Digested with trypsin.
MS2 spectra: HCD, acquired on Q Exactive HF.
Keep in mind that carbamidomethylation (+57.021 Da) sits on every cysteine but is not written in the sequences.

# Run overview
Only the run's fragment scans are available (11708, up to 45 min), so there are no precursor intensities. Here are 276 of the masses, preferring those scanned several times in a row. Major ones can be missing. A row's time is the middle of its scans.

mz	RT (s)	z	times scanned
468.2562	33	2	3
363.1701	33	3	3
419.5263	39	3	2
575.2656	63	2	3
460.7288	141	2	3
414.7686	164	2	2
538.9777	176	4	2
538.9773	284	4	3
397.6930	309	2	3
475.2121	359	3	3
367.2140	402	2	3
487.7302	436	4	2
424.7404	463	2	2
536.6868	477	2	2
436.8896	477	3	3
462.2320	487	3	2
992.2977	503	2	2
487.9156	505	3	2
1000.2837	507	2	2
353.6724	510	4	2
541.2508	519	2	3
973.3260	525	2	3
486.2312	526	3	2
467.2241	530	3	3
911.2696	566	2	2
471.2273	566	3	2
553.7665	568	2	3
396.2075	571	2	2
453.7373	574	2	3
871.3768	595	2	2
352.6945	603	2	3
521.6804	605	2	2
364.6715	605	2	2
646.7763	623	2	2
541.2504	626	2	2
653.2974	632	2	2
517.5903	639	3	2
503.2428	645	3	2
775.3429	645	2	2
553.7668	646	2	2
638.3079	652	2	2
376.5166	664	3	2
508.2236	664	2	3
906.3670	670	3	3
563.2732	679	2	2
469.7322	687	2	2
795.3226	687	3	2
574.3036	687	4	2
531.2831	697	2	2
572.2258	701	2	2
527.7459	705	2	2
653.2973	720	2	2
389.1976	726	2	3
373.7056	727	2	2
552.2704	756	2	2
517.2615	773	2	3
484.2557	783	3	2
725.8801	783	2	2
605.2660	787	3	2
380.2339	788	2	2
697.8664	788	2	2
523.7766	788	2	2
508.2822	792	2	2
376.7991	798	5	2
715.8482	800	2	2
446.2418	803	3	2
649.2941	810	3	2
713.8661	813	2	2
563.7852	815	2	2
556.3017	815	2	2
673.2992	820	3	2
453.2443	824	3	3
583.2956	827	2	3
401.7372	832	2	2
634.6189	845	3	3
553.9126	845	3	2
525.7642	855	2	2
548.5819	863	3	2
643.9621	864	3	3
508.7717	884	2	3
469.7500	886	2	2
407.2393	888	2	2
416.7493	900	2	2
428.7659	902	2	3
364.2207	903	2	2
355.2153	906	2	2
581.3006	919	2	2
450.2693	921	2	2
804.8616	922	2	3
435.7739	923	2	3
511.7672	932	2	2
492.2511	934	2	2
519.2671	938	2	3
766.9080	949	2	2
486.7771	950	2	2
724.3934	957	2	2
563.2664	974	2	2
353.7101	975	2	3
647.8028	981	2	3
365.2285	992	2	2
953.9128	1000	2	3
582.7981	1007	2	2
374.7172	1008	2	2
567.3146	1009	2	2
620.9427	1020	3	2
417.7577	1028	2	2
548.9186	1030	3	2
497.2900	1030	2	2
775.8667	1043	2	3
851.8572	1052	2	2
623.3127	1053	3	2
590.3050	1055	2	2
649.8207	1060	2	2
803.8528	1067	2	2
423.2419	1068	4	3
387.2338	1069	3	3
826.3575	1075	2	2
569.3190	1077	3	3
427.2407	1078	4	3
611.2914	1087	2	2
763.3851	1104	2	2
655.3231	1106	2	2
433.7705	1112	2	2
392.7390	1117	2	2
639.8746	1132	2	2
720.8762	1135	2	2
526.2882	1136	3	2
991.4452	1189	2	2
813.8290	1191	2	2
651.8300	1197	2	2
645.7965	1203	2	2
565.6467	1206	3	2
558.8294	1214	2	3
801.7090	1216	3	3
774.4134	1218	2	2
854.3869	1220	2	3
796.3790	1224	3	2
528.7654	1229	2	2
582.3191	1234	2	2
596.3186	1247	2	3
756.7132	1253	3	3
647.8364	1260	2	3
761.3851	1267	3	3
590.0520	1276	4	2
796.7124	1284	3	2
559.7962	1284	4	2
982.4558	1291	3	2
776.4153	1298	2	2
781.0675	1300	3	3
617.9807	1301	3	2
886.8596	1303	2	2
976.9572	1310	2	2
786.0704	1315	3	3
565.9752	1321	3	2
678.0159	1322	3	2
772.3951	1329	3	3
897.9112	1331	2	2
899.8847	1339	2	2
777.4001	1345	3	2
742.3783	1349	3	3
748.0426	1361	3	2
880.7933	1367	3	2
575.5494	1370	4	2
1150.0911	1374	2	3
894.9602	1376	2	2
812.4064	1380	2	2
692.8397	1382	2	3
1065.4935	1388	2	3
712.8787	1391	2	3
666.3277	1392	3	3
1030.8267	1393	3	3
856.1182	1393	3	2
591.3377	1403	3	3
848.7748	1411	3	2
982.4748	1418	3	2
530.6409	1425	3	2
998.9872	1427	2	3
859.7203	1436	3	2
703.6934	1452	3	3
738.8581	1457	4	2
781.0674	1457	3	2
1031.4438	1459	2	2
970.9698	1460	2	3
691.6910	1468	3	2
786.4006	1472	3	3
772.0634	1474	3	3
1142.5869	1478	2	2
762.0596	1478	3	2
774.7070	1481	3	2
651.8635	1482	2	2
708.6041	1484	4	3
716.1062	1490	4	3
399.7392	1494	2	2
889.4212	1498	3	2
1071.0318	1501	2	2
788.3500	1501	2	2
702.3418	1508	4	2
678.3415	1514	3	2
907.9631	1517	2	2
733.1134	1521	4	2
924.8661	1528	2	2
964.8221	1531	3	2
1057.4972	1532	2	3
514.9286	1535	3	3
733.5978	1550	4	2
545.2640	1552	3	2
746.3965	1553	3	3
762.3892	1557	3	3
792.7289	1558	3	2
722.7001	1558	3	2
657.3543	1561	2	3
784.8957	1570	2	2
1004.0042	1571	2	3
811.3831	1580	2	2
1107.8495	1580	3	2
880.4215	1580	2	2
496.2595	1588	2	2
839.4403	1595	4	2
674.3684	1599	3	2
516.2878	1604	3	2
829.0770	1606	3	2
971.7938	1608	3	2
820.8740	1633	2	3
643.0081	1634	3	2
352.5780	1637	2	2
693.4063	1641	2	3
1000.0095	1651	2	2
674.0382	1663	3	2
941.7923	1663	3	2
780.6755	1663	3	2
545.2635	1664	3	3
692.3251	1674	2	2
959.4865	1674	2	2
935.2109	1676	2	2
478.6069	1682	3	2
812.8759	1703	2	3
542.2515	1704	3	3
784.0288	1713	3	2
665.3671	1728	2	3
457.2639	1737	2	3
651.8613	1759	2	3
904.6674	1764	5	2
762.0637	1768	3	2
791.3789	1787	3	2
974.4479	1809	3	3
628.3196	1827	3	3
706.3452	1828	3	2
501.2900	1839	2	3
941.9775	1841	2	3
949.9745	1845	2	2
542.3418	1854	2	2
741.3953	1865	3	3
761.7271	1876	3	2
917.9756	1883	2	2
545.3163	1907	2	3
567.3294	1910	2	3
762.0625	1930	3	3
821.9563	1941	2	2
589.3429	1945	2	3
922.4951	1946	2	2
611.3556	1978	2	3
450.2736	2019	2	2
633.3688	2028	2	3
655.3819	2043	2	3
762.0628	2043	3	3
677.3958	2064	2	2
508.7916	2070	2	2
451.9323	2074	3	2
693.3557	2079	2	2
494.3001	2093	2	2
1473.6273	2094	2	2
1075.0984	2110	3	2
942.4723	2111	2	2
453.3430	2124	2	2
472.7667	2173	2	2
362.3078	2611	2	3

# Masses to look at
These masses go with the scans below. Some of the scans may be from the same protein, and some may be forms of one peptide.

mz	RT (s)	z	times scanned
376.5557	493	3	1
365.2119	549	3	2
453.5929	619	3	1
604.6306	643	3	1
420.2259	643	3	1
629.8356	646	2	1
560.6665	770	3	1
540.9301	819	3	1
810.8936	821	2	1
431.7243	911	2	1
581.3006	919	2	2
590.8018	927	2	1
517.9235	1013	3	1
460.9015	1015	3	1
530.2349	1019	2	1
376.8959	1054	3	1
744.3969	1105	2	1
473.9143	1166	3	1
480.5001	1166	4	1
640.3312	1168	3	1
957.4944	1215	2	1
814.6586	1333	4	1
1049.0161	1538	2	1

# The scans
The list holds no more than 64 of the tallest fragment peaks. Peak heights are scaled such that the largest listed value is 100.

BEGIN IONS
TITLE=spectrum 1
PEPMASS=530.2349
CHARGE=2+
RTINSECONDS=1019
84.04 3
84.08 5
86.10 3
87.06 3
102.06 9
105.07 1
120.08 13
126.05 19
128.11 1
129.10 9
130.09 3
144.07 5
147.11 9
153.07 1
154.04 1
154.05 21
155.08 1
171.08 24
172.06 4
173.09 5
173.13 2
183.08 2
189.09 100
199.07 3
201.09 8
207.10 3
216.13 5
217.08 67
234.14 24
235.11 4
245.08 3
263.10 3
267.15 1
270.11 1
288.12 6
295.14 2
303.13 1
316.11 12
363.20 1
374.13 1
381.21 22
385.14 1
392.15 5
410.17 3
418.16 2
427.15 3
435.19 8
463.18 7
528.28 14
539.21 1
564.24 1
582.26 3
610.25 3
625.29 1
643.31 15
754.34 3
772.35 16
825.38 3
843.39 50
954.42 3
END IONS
Marked peaks: 147.11: y(1) +K, 234.14: y(2) +S, 381.21: y(3) +F, 528.28: y(4) +F, 643.31: y(5) +D, 772.35: y(6) +E, 843.39: y(7) +A, 217.08: b(2) +SE, 288.12: b(3) +A, 129.10: y(1)-18, 130.09: y(1)-17, 216.13: y(2)-18, 363.20: y(3)-18, 754.34: y(6)-18, 825.38: y(7)-18, 954.42: y(8)-18, 199.07: b(2)-18, 270.11: b(3)-18, 189.09: a(2), 173.09: internal-EA-28, 183.08: internal-EA-18, 201.09: internal-EA, 235.11: internal-FS, 245.08: internal-ED, 263.10: internal-DF, 267.15: internal-FF-28, 295.14: internal-FF, 316.11: internal-AED, 374.13: internal-EDF-18, 392.15: internal-EDF, 410.17: internal-DFF, 463.18: internal-AEDF, 539.21: internal-EDFF, 84.04: Imm-E-18, 84.08: Imm-K-17, 102.06: Imm-E, 120.08: Imm-F
Suggested sequence: SEAEDFFSK - 0.99

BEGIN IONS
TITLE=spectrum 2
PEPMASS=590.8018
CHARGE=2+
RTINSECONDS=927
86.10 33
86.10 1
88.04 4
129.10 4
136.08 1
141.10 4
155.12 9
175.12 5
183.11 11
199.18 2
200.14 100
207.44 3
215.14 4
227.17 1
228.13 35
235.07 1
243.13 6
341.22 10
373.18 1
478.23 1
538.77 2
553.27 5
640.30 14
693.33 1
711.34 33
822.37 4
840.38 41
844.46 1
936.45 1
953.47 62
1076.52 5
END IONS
Marked peaks: 175.12: y(1) +R, 553.27: y(4) +YNT, 640.30: y(5) +S, 711.34: y(6) +A, 840.38: y(7) +E, 953.47: y(8) +L, 228.13: b(2) +NI, 341.22: b(3) +L, 373.18: y(3)-17, 693.33: y(6)-18, 822.37: y(7)-18, 936.45: y(8)-17, 200.14: a(2), 199.18: internal-IL-28, 215.14: internal-LE-28, 227.17: internal-IL, 243.13: internal-LE, 86.10: Imm-L/I, 136.08: Imm-Y
Suggested sequence: NILEASYNTR - 0.99

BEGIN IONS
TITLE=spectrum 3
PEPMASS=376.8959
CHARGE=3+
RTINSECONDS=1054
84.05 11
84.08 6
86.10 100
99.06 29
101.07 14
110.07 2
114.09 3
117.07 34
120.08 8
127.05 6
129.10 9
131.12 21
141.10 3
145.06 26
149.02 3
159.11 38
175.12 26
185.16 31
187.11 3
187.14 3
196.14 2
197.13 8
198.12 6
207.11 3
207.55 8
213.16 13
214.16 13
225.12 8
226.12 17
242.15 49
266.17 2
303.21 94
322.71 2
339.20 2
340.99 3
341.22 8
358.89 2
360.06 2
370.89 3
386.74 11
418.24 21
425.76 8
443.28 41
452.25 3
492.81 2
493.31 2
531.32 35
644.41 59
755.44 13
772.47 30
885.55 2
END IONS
Marked peaks: 175.12: y(1) +R, 303.21: y(2) +K, 418.24: y(3) +D, 531.32: y(4) +L, 266.17: y(4)^2, 644.41: y(5) +I, 322.71: y(5)^2, 772.47: y(6) +Q, 386.74: y(6)^2, 885.55: y(7) +L, 443.28: y(7)^2, 492.81: y(8)^2 +V, 145.06: b(2) +GS, 755.44: y(6)-17, 127.05: b(2)-18, 226.12: b(3)-18, 339.20: b(4)-18, 117.07: a(2), 370.89: parent-18^3, 159.11: internal-SV-28, 185.16: internal-VL-28, 187.11: internal-SV, 213.16: internal-VL, 214.16: internal-LQ-28, 242.15: internal-LQ, 341.22: internal-VLQ, 84.05: Imm-Q-17, 84.08: Imm-K-17, 86.10: Imm-L/I, 101.07: Imm-Q
Suggested sequence: GSVLQILDKR - 0.99

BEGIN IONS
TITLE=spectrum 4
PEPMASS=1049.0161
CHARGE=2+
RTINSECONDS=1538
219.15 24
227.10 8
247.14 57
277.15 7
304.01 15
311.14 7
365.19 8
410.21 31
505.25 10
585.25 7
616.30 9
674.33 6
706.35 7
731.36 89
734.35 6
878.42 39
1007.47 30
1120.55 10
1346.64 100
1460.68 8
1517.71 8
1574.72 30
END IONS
Marked peaks: 505.25: y(4), 731.36: y(6) +PE, 878.42: y(7) +F, 1007.47: y(8) +E, 1120.55: y(9) +I, 1346.64: y(11) +PE, 1460.68: y(12) +N, 1517.71: y(13) +G, 1574.72: y(14) +G, 247.14: b(2) +VF, 410.21: b(3) +Y, 616.30: y(5)-18, 734.35: b(7)-17, 219.15: a(2), 227.10: internal-PE, 277.15: internal-YL, 311.14: internal-FY, 585.25: internal-PETQE
Suggested sequence: VFYLGGNPEIEFPETQEK - 0.99

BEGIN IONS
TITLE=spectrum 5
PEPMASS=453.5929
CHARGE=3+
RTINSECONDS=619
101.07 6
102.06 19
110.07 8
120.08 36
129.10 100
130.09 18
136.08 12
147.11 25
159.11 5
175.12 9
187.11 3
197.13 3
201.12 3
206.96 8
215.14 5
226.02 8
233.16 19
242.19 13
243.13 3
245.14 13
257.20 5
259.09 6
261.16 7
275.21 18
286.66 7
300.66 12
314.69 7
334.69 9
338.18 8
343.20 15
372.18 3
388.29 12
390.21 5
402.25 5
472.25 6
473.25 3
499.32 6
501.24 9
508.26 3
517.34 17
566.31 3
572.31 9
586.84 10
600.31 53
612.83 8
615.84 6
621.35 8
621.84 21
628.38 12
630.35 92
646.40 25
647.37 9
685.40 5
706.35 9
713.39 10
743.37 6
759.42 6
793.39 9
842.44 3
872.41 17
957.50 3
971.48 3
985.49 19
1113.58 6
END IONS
Marked peaks: 147.11: y(1) +K, 275.21: y(2) +K, 388.29: y(3) +L, 517.34: y(4) +E, 586.84: y(9)^2, 630.35: y(10)^2 +S, 187.11: b(2) +VS, 343.20: b(3) +R, 472.25: b(4) +E, 600.31: b(5) +Q, 300.66: b(5)^2, 713.39: b(6) +I, 842.44: b(7) +E, 971.48: b(8) +E, 129.10: y(1)-18, 130.09: y(1)-17, 257.20: y(2)-18, 499.32: y(4)-18, 314.69: y(5)-18^2, 621.35: y(10)-18^2, 621.84: y(10)-17^2, 159.11: a(2), 572.31: a(5), 685.40: a(6), 215.14: internal-IE-28, 242.19: internal-LK, 243.13: internal-IE, 259.09: internal-EE, 501.24: internal-SREQ, 101.07: Imm-Q, 102.06: Imm-E
Suggested sequence: VSREQIEELKK - 0.99

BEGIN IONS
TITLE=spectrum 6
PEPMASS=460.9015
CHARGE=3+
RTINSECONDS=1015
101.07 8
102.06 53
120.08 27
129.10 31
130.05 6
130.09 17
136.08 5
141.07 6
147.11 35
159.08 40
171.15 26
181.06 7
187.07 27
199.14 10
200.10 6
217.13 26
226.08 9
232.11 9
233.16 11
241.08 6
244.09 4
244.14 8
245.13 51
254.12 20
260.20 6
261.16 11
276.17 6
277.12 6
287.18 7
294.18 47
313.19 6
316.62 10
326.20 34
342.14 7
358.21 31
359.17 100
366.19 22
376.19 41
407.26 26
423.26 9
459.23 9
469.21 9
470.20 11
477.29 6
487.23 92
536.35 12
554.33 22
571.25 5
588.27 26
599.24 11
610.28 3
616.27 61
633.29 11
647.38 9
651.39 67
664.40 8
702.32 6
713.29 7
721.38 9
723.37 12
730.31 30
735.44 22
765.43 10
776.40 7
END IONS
Marked peaks: 147.11: y(1) +K, 294.18: y(2) +F, 407.26: y(3) +I, 554.33: y(4) +F, 651.39: y(5) +P, 326.20: y(5)^2, 765.43: y(6) +N, 244.14: b(2) +RS, 359.17: b(3) +D, 487.23: b(4) +Q, 616.27: b(5) +E, 730.31: b(6) +N, 129.10: y(1)-18, 130.09: y(1)-17, 276.17: y(2)-18, 342.14: b(3)-17, 469.21: b(4)-18, 470.20: b(4)-17, 599.24: b(5)-17, 713.29: b(6)-17, 459.23: a(4), 588.27: a(5), 702.32: a(6), 217.13: internal-PF-28, 233.16: internal-FI-28, 244.09: internal-DQ, 245.13: internal-PF, 261.16: internal-FI, 358.21: internal-PFI, 101.07: Imm-Q, 102.06: Imm-E, 120.08: Imm-F
Suggested sequence: RSDQENPFIFK - 0.99

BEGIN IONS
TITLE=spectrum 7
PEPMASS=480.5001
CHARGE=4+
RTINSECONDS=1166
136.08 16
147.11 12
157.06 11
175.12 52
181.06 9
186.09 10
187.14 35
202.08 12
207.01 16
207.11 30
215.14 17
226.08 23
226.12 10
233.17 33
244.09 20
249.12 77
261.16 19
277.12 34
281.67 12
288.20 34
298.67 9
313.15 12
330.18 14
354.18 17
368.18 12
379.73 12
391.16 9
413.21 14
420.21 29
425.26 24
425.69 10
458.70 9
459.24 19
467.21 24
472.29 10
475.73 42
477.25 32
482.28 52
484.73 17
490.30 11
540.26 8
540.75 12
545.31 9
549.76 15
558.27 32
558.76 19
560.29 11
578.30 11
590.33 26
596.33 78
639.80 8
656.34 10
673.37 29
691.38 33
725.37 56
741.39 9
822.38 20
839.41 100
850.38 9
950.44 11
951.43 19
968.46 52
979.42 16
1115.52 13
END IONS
Marked peaks: 175.12: y(1) +R, 288.20: y(2) +I, 425.26: y(3) +H, 482.28: y(4) +G, 596.33: y(5) +N, 298.67: y(5)^2, 725.37: y(6) +E, 839.41: y(7) +N, 420.21: y(7)^2, 968.46: y(8) +E, 484.73: y(8)^2, 1115.52: y(9) +F, 558.27: y(9)^2, 202.08: b(2) +SN, 330.18: b(3) +K, 477.25: b(4) +F, 590.33: b(5) +L, 691.38: b(6) +T, 354.18: y(6)-18^2, 822.38: y(7)-17, 950.44: y(8)-18, 951.43: y(8)-17, 475.73: y(8)-18^2, 313.15: b(3)-17, 459.24: b(4)-18, 673.37: b(6)-18, 187.14: internal-LT-28, 215.14: internal-LT, 226.08: internal-EN-18, 233.17: internal-FL-28, 244.09: internal-EN, 249.12: internal-FE-28, 261.16: internal-FL, 277.12: internal-FE, 391.16: internal-FEN, 490.30: internal-KFLT
Suggested sequence: SNKFLTLFENENGHIR - 0.99

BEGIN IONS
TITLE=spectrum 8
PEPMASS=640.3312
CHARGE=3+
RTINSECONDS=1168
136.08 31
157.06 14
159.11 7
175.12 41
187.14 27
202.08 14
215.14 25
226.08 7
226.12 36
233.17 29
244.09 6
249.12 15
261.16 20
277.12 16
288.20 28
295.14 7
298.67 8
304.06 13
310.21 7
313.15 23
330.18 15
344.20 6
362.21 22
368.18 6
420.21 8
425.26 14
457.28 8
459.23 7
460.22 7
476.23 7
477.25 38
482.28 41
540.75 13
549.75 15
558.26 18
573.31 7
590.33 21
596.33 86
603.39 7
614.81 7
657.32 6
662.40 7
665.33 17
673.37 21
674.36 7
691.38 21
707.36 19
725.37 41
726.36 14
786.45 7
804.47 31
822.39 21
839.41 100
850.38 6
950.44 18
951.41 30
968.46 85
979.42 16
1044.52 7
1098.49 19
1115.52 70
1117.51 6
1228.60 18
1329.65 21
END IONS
The same neutral mass as scan 7, in a different charge state and at about the same time. Recurring here: that scan's y(5), y(5)^2, y(6), y(7), y(7)^2, y(8), y(9) and y(9)^2.
Marked peaks: 175.12: y(1) +R, 288.20: y(2) +I, 425.26: y(3) +H, 482.28: y(4) +G, 596.33: y(5) +N, 298.67: y(5)^2, 725.37: y(6) +E, 839.41: y(7) +N, 420.21: y(7)^2, 968.46: y(8) +E, 1115.52: y(9) +F, 558.26: y(9)^2, 1228.60: y(10) +L, 614.81: y(10)^2, 1329.65: y(11) +T, 665.33: y(11)^2, 202.08: b(2) +SN, 330.18: b(3) +K, 477.25: b(4) +F, 590.33: b(5) +L, 691.38: b(6) +T, 804.47: b(7) +L, 707.36: y(6)-18, 822.39: y(7)-17, 950.44: y(8)-18, 1098.49: y(9)-17, 549.75: y(9)-17^2, 313.15: b(3)-17, 459.23: b(4)-18, 460.22: b(4)-17, 573.31: b(5)-17, 673.37: b(6)-18, 786.45: b(7)-18, 187.14: internal-LT-28, 215.14: internal-LT, 226.08: internal-EN-18, 233.17: internal-FL-28, 244.09: internal-EN, 249.12: internal-FE-28, 261.16: internal-FL, 277.12: internal-FE, 344.20: internal-FLT-18, 362.21: internal-FLT
Suggested sequence: SNKFLTLFENENGHIR - 0.99

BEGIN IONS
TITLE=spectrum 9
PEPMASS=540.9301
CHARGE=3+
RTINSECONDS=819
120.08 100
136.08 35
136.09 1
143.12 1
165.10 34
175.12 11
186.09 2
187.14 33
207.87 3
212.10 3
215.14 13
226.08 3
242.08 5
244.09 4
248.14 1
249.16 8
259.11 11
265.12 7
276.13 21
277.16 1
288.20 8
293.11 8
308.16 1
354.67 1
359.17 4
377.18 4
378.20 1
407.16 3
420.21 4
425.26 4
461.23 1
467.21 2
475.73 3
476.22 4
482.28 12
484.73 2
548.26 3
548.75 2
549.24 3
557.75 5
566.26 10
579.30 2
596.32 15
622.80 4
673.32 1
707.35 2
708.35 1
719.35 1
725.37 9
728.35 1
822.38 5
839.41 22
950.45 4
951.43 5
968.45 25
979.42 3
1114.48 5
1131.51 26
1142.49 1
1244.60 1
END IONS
Marked peaks: 175.12: y(1) +R, 288.20: y(2) +I, 425.26: y(3) +H, 482.28: y(4) +G, 596.32: y(5) +N, 725.37: y(6) +E, 839.41: y(7) +N, 420.21: y(7)^2, 968.45: y(8) +E, 484.73: y(8)^2, 1131.51: y(9) +Y, 566.26: y(9)^2, 1244.60: y(10) +L, 622.80: y(10)^2, 673.32: y(11)^2 +T, 276.13: b(2) +FQ, 377.18: b(3) +T, 579.30: y(5)-17, 707.35: y(6)-18, 708.35: y(6)-17, 354.67: y(6)-17^2, 822.38: y(7)-17, 950.45: y(8)-18, 951.43: y(8)-17, 475.73: y(8)-18^2, 476.22: y(8)-17^2, 1114.48: y(9)-17, 557.75: y(9)-17^2, 728.35: y(12)-18^2, 259.11: b(2)-17, 359.17: b(3)-18, 248.14: a(2), 187.14: internal-TL-28, 215.14: internal-TL, 226.08: internal-EN-18, 244.09: internal-EN, 265.12: internal-YE-28, 293.11: internal-YE, 378.20: internal-TLY, 407.16: internal-YEN, 120.08: Imm-F, 136.08: Imm-Y
Suggested sequence: FQTLYENENGHIR - 0.99

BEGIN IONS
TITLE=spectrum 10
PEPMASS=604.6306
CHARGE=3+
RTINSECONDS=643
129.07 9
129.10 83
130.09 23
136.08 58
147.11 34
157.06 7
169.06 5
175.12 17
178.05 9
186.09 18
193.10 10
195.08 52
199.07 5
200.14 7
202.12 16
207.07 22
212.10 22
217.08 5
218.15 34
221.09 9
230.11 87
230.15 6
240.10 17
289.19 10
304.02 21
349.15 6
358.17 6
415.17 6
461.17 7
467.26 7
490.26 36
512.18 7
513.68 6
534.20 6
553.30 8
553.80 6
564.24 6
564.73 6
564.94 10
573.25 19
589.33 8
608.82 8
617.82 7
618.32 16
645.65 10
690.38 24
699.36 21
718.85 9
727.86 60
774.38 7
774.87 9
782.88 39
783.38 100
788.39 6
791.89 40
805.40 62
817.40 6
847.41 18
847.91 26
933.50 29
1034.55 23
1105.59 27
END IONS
Marked peaks: 147.11: y(1) +K, 218.15: y(2) +A, 289.19: y(3) +A, 202.12: y(4)^2 +N, 490.26: y(5) +S, 589.33: y(6) +V, 690.38: y(7) +T, 805.40: y(8) +D, 933.50: y(9) +K, 467.26: y(9)^2, 1034.55: y(10) +T, 1105.59: y(11) +A, 553.30: y(11)^2, 617.82: y(12)^2 +E, 699.36: y(13)^2 +Y, 727.86: y(14)^2 +G, 791.89: y(15)^2 +Q, 230.11: b(2) +TQ, 358.17: b(3) +Q, 129.10: y(1)-18, 130.09: y(1)-17, 200.14: y(2)-18, 788.39: y(8)-17, 608.82: y(12)-18^2, 718.85: y(14)-18^2, 782.88: y(15)-18^2, 783.38: y(15)-17^2, 847.41: y(16)-17^2, 212.10: b(2)-18, 186.09: internal-QG, 193.10: internal-GY-28, 199.07: internal-DT-18, 217.08: internal-DT, 221.09: internal-GY, 230.15: internal-TK, 349.15: internal-QGY, 136.08: Imm-Y, 847.91: y(16)-17^2 M+1
Suggested sequence: TQQGYEATKDTVSNAAK - 0.99

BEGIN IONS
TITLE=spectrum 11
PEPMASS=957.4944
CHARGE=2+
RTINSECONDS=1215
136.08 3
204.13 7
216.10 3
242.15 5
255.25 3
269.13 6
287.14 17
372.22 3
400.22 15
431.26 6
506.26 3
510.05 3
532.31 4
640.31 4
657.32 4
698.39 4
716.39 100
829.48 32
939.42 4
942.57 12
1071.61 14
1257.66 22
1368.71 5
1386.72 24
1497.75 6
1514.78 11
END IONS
Marked peaks: 204.13: y(2) +GK, 431.26: y(5) +GGI, 532.31: y(6) +T, 716.39: y(8) +PS, 829.48: y(9) +L, 942.57: y(10) +I, 1071.61: y(11) +E, 1257.66: y(13) +GE, 1386.72: y(14) +E, 1514.78: y(15) +Q, 287.14: b(3) +ASQ, 400.22: b(4) +L, 657.32: b(6) +QE, 698.39: y(8)-18, 1368.71: y(14)-18, 1497.75: y(15)-17, 269.13: b(3)-18, 640.31: b(6)-17, 372.22: a(4), 216.10: internal-SQ, 242.15: internal-QL
Suggested sequence: ASQLQEGEEILPSTGGIGK - 0.99

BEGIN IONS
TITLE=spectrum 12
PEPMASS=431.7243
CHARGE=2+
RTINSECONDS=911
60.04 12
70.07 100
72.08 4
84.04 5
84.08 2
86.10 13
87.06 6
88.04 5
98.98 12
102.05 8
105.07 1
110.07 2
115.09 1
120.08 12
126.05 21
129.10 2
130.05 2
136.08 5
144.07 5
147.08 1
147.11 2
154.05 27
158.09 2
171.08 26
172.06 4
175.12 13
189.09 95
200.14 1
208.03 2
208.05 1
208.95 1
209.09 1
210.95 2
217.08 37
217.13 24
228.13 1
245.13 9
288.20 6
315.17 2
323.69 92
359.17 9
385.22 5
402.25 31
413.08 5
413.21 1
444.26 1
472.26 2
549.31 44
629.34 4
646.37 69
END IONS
Marked peaks: 175.12: y(1) +R, 288.20: y(2) +L, 402.25: y(3) +N, 549.31: y(4) +F, 646.37: y(5) +P, 323.69: y(5)^2, 217.08: b(2) +SE, 158.09: y(1)-17, 385.22: y(3)-17, 629.34: y(5)-17, 315.17: y(5)-17^2, 60.04: a(1), 189.09: a(2), 200.14: internal-NL-28, 217.13: internal-PF-28, 228.13: internal-NL, 245.13: internal-PF, 359.17: internal-PFN, 472.26: internal-PFNL, 70.07: Imm-P, 84.04: Imm-E-18, 86.10: Imm-L/I, 87.06: Imm-N, 102.05: Imm-E, 120.08: Imm-F
Suggested sequence: SEPFNLR - 0.98

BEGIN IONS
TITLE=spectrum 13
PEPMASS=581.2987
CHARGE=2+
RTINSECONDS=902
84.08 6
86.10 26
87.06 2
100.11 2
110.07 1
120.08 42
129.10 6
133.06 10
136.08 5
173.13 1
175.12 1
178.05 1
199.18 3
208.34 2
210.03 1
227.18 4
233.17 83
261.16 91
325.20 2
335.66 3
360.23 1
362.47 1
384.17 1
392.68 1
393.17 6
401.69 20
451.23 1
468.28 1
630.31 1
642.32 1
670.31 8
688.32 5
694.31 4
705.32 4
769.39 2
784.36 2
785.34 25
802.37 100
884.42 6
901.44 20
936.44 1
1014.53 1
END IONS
Marked peaks: 133.06: y(1) +N, 705.32: y(6), 802.37: y(7) +P, 401.69: y(7)^2, 901.44: y(8) +V, 451.23: y(8)^2, 1014.53: y(9) +L, 261.16: b(2) +FL, 360.23: b(3) +V, 784.36: y(7)-18, 785.34: y(7)-17, 392.68: y(7)-18^2, 393.17: y(7)-17^2, 884.42: y(8)-17, 233.17: a(2), 325.20: internal-PAR, 670.31: internal-PARESE, 86.10: Imm-L/I, 87.06: Imm-N, 120.08: Imm-F
Suggested sequence: FLVPARESEN - 0.99

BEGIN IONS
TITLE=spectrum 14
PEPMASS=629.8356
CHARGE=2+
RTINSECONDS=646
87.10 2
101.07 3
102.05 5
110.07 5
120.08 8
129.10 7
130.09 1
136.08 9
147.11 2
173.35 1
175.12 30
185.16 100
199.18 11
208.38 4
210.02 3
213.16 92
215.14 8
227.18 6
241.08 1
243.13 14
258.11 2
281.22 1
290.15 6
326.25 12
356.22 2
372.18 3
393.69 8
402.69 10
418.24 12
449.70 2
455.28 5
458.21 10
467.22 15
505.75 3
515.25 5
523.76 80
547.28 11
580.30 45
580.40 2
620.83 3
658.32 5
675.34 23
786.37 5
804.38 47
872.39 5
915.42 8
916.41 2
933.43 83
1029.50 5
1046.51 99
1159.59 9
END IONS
Marked peaks: 175.12: y(1) +R, 290.15: y(2) +D, 418.24: y(3) +K, 547.28: y(4) +E, 675.34: y(5) +Q, 804.38: y(6) +E, 402.69: y(6)^2, 933.43: y(7) +E, 467.22: y(7)^2, 1046.51: y(8) +L, 523.76: y(8)^2, 1159.59: y(9) +L, 580.30: y(9)^2, 213.16: b(2) +VL, 326.25: b(3) +L, 455.28: b(4) +E, 658.32: y(5)-17, 786.37: y(6)-18, 393.69: y(6)-18^2, 915.42: y(7)-18, 916.41: y(7)-17, 458.21: y(7)-18^2, 515.25: y(8)-17^2, 185.16: a(2), 620.83: parent-18^2, 199.18: internal-LL-28, 215.14: internal-LE-28, 227.18: internal-LL, 243.13: internal-LE, 258.11: internal-EQ, 356.22: internal-LLE, 372.18: internal-LEE, 101.07: Imm-Q, 102.05: Imm-E
Suggested sequence: VLLEEQEKDR - 0.99

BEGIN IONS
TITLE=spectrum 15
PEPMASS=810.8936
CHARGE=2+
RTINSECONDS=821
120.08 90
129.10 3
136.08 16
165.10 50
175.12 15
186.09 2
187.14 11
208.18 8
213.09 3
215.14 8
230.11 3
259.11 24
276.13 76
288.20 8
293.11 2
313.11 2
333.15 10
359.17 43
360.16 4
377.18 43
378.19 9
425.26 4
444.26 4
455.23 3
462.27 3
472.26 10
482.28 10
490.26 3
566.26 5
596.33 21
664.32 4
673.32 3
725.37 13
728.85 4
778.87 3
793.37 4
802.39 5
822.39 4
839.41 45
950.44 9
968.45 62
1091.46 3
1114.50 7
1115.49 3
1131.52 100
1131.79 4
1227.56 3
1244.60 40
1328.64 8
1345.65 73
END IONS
Same neutral mass as scan 9, at another charge and at about the same time. The peaks in common include scan 9's y(5), y(6), y(7), y(8), y(9), y(9)^2, y(10) and y(11)^2.
Marked peaks: 175.12: y(1) +R, 288.20: y(2) +I, 425.26: y(3) +H, 482.28: y(4) +G, 596.33: y(5) +N, 725.37: y(6) +E, 839.41: y(7) +N, 968.45: y(8) +E, 1131.52: y(9) +Y, 566.26: y(9)^2, 1244.60: y(10) +L, 1345.65: y(11) +T, 673.32: y(11)^2, 276.13: b(2) +FQ, 377.18: b(3) +T, 490.26: b(4) +L, 822.39: y(7)-17, 950.44: y(8)-18, 1114.50: y(9)-17, 1227.56: y(10)-17, 664.32: y(11)-18^2, 728.85: y(12)-17^2, 259.11: b(2)-17, 359.17: b(3)-18, 360.16: b(3)-17, 472.26: b(4)-18, 187.14: internal-TL-28, 215.14: internal-TL, 230.11: internal-QT, 293.11: internal-YE, 120.08: Imm-F, 136.08: Imm-Y
Suggested sequence: FQTLYENENGHIR - 0.99

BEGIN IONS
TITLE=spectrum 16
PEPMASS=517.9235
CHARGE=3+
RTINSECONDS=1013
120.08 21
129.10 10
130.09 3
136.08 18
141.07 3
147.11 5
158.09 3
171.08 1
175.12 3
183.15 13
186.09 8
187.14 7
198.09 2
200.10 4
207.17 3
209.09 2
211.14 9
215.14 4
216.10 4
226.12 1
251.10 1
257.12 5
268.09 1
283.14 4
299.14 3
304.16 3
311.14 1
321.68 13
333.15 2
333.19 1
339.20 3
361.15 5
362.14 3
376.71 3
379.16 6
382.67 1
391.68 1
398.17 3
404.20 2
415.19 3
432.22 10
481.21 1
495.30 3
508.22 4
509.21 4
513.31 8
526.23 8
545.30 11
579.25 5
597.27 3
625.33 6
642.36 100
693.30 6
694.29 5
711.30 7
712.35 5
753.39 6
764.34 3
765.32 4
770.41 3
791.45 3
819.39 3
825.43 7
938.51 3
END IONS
Marked peaks: 304.16: y(2) +RE, 432.22: y(3) +Q, 545.30: y(4) +L, 642.36: y(5) +P, 321.68: y(5)^2, 770.41: y(6) +Q, 712.35: y(12)^2, 216.10: b(2) +QS, 379.16: b(3) +Y, 526.23: b(4) +F, 597.27: b(5) +A, 711.30: b(6) +N, 415.19: y(3)-17, 625.33: y(5)-17, 753.39: y(6)-17, 376.71: y(6)-18^2, 198.09: b(2)-18, 361.15: b(3)-18, 362.14: b(3)-17, 508.22: b(4)-18, 509.21: b(4)-17, 579.25: b(5)-18, 693.30: b(6)-18, 694.29: b(6)-17, 764.34: b(7)-18, 765.32: b(7)-17, 158.09: internal-AN-28, 183.15: internal-PL-28, 186.09: internal-AN, 200.10: internal-AQ, 211.14: internal-PL, 226.12: internal-QP, 251.10: internal-SY, 257.12: internal-ANA, 283.14: internal-YF-28, 311.14: internal-YF, 333.15: internal-FAN, 339.20: internal-QPL, 398.17: internal-SYF, 495.30: internal-PLQR, 120.08: Imm-F, 136.08: Imm-Y
Suggested sequence: QSYFANAQPLQRE - 0.99

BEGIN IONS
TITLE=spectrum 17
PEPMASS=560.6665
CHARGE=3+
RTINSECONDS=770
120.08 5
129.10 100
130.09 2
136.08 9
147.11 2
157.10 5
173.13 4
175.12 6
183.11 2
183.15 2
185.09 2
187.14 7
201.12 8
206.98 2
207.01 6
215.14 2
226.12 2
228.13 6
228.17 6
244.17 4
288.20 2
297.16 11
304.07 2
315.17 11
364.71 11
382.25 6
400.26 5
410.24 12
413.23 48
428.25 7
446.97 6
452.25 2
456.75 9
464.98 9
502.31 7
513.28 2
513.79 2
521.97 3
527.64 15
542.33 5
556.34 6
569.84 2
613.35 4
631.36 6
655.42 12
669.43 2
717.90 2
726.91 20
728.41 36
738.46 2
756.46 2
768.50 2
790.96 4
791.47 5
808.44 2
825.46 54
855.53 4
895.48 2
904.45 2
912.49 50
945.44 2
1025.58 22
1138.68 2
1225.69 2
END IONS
Marked peaks: 175.12: y(1) +R, 502.31: y(4) +KQA, 631.36: y(5) +E, 728.41: y(6) +P, 364.71: y(6)^2, 825.46: y(7) +P, 413.23: y(7)^2, 912.49: y(8) +S, 456.75: y(8)^2, 1025.58: y(9) +I, 1138.68: y(10) +I, 569.84: y(10)^2, 1225.69: y(11) +S, 613.35: y(11)^2, 726.91: y(14)^2 +GGL, 790.96: y(15)^2 +K, 527.64: y(15)^3, 228.17: b(2) +VK, 542.33: b(6), 655.42: b(7) +I, 768.50: b(8) +I, 855.53: b(9) +S, 808.44: y(7)-17, 895.48: y(8)-17, 717.90: y(14)-18^2, 157.10: internal-SP-28, 173.13: internal-LS-28, 183.11: internal-LS-18, 185.09: internal-SP, 201.12: internal-LS, 228.13: internal-GGL, 315.17: internal-GGLS, 452.25: internal-PPEK, 791.47: y(15)^2 M+1
Suggested sequence: VKGGLSIISPPEKQAR - 0.99

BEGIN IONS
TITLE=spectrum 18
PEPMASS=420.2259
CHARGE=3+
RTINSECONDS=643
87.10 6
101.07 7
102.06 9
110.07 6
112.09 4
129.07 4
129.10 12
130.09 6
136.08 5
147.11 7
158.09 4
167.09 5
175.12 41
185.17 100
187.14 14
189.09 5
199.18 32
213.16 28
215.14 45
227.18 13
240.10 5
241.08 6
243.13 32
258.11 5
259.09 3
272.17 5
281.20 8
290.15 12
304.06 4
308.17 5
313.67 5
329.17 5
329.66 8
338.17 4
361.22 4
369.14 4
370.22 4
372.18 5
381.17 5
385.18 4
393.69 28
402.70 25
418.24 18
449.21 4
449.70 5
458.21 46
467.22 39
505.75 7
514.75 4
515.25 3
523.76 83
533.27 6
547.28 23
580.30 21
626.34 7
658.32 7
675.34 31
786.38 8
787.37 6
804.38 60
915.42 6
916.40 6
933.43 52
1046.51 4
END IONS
The same neutral mass as scan 14, at another charge and at about the same time. Shared peaks include scan 14's y(5), y(6), y(6)^2, y(7), y(7)^2, y(8), y(8)^2 and y(9)^2.
Marked peaks: 175.12: y(1) +R, 290.15: y(2) +D, 418.24: y(3) +K, 547.28: y(4) +E, 675.34: y(5) +Q, 338.17: y(5)^2, 804.38: y(6) +E, 402.70: y(6)^2, 933.43: y(7) +E, 467.22: y(7)^2, 1046.51: y(8) +L, 523.76: y(8)^2, 580.30: y(9)^2 +L, 213.16: b(2) +VL, 158.09: y(1)-17, 658.32: y(5)-17, 329.17: y(5)-18^2, 329.66: y(5)-17^2, 393.69: y(6)-18^2, 915.42: y(7)-18, 916.40: y(7)-17, 458.21: y(7)-18^2, 514.75: y(8)-18^2, 515.25: y(8)-17^2, 185.17: a(2), 199.18: internal-LL-28, 215.14: internal-LE-28, 227.18: internal-LL, 240.10: internal-EQ-18, 241.08: internal-EE-18, 243.13: internal-LE, 258.11: internal-EQ, 259.09: internal-EE, 372.18: internal-LEE, 101.07: Imm-Q, 102.06: Imm-E, 112.09: Imm-R-17
Suggested sequence: VLLEEQEKDR - 0.99

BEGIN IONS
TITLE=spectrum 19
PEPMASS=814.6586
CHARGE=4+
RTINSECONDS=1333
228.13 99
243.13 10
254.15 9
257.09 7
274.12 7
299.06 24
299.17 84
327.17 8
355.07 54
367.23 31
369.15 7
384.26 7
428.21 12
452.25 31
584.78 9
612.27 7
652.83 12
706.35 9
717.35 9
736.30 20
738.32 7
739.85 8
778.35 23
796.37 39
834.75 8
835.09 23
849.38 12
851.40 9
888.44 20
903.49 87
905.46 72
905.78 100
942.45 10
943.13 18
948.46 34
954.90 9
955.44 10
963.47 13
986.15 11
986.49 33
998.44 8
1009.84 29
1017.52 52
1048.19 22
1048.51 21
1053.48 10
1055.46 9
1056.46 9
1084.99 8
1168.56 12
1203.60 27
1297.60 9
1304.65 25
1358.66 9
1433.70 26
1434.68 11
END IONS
Marked peaks: 903.49: y(7), 452.25: y(7)^2, 1017.52: y(8) +N, 1203.60: y(9) +W, 1304.65: y(10) +T, 652.83: y(10)^2, 1433.70: y(11) +E, 717.35: y(11)^2, 834.75: y(21)^3, 905.46: y(23)^3 +PD, 948.46: y(24)^3 +E, 986.15: y(25)^3 +L, 1009.84: y(26)^3 +A, 228.13: b(2) +LN, 299.17: b(3) +A, 986.49: y(17)-18^2, 243.13: internal-LE, 428.21: internal-NALE, 835.09: y(21)^3 M+1
Suggested sequence: LNALEPDNRIESEGGLIETWNPNNKQFR picked at isotope +1 - 0.65; or LNALEPDN[+0.9840]RIESEGGLIETWNPNNKQFR - 0.20
The 1 Da shift has two readings: isotope or deamidation.

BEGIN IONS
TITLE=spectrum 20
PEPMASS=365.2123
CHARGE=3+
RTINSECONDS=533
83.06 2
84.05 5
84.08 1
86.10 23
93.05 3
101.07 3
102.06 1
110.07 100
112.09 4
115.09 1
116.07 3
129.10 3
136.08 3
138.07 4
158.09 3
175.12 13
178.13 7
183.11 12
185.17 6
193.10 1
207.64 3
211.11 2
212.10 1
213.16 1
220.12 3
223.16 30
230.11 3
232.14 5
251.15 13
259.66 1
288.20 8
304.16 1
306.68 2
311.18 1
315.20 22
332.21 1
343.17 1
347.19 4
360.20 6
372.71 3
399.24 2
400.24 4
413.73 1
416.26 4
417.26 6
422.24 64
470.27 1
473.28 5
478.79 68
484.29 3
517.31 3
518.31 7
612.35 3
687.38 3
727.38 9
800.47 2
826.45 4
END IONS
Marked peaks: 175.12: y(1) +R, 232.14: y(2) +G, 360.20: y(3) +Q, 473.28: y(4) +L, 315.20: y(5)^2 +R, 372.71: y(6)^2 +D, 422.24: y(7)^2 +V, 478.79: y(8)^2 +I, 251.15: b(2) +HI, 311.18: b(5)^2 +VDR, 158.09: y(1)-17, 343.17: y(3)-17, 612.35: y(5)-17, 306.68: y(5)-17^2, 727.38: y(6)-17, 826.45: y(7)-17, 413.73: y(7)-17^2, 470.27: y(8)-17^2, 332.21: b(3)-18, 223.16: a(2), 185.17: internal-IV-28, 213.16: internal-IV, 484.29: internal-IVDR, 84.05: Imm-Q-17, 86.10: Imm-L/I, 101.07: Imm-Q, 110.07: Imm-H, 112.09: Imm-R-17
Suggested sequence: HIVDRLQGR - 0.99

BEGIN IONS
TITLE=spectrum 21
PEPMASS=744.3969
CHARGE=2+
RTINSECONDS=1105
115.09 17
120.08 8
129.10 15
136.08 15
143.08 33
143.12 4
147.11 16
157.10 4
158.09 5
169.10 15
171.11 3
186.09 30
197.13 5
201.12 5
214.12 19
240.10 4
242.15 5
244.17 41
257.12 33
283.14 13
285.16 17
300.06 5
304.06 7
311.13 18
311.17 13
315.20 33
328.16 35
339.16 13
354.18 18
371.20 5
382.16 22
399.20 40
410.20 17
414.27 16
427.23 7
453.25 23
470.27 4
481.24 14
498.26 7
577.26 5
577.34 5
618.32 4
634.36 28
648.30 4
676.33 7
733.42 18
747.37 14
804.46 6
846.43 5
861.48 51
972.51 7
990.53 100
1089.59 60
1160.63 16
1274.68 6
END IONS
Marked peaks: 147.11: y(1) +K, 244.17: y(2) +P, 315.20: y(3) +A, 414.27: y(4) +V, 634.36: y(6) +GY, 733.42: y(7) +V, 804.46: y(8) +A, 861.48: y(9) +G, 990.53: y(10) +E, 1089.59: y(11) +V, 1160.63: y(12) +A, 1274.68: y(13) +N, 143.08: b(2) +AA, 214.12: b(3) +A, 328.16: b(4) +N, 399.20: b(5) +A, 498.26: b(6) +V, 129.10: y(1)-18, 972.51: y(10)-18, 311.13: b(4)-17, 481.24: b(6)-17, 115.09: a(2), 371.20: a(5), 143.12: internal-AV-28, 157.10: internal-VG, 158.09: internal-AN-28, 169.10: internal-AP, 171.11: internal-AV, 186.09: internal-AN, 257.12: internal-AAN, 285.16: internal-NAV, 136.08: Imm-Y
Suggested sequence: AAANAVEGAVGYVAPK - 0.99

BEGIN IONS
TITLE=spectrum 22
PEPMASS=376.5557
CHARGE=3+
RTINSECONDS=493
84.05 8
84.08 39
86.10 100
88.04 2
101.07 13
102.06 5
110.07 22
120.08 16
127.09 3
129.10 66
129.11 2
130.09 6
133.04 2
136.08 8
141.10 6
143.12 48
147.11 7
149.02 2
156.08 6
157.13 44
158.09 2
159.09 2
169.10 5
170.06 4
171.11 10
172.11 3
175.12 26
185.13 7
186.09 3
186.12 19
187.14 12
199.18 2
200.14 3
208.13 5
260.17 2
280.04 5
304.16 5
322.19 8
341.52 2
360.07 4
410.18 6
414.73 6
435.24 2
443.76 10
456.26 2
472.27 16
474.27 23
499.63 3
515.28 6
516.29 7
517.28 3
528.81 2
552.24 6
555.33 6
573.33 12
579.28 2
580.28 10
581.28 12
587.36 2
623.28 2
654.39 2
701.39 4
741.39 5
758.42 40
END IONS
Marked peaks: 175.12: y(1) +R, 304.16: y(2) +E, 474.27: y(4) +VA, 573.33: y(5) +V, 701.39: y(6) +Q, 758.42: y(7) +G, 443.76: y(8)^2 +K, 472.27: y(9)^2 +G, 528.81: y(10)^2 +L, 185.13: b(2) +AL, 555.33: b(6), 654.39: b(7) +V, 158.09: y(1)-17, 456.26: y(4)-18, 741.39: y(7)-17, 435.24: y(8)-17^2, 157.13: a(2), 143.12: internal-LG-28, 171.11: internal-LG, 186.09: internal-GQ, 186.12: internal-GK, 84.05: Imm-E-18, 84.08: Imm-K-17, 86.10: Imm-L/I, 101.07: Imm-Q, 102.06: Imm-E, 129.11: Imm-R
Suggested sequence: ALGKGQVVAER - 0.99

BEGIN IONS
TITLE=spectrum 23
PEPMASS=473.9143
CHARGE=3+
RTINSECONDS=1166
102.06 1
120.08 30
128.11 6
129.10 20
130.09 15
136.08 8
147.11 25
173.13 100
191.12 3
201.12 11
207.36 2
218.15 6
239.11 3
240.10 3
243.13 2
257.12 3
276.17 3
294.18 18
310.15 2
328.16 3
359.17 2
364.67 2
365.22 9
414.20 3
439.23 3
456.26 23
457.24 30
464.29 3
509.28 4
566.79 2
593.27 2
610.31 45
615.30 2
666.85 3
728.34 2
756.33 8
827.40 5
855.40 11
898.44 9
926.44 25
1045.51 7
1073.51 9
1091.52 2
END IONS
Marked peaks: 147.11: y(1) +K, 294.18: y(2) +F, 365.22: y(3) +A, 464.29: y(4) +V, 509.28: y(8)^2, 566.79: y(9)^2 +D, 610.31: y(10)^2 +S, 666.85: y(11)^2 +L, 201.12: b(2) +SL, 129.10: y(1)-18, 130.09: y(1)-17, 276.17: y(2)-18, 173.13: a(2), 359.17: internal-SDR, 120.08: Imm-F, 136.08: Imm-Y
Suggested sequence: SLSDRFSYVAFK - 0.99

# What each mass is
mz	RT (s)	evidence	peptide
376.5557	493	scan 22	ALGKGQVVAER
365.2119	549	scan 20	HIVDRLQGR
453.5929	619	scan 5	VSREQIEELKK
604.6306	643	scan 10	TQQGYEATKDTVSNAAK
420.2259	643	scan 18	VLLEEQEKDR
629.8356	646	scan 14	VLLEEQEKDR
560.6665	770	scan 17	VKGGLSIISPPEKQAR
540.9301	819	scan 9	FQTLYENENGHIR
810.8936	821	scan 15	FQTLYENENGHIR
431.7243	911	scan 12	SEPFNLR
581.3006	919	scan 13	FLVPARESEN
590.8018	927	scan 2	NILEASYNTR
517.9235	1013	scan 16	QSYFANAQPLQRE
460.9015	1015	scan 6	RSDQENPFIFK
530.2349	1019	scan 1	SEAEDFFSK
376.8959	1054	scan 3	GSVLQILDKR
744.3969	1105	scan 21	AAANAVEGAVGYVAPK
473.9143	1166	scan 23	SLSDRFSYVAFK
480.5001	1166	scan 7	SNKFLTLFENENGHIR
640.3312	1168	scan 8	SNKFLTLFENENGHIR
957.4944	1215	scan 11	ASQLQEGEEILPSTGGIGK
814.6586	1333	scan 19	LNALEPDNRIESEGGLIETWNPNNKQFR picked at isotope +1 (uncertain)
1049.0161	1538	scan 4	VFYLGGNPEIEFPETQEK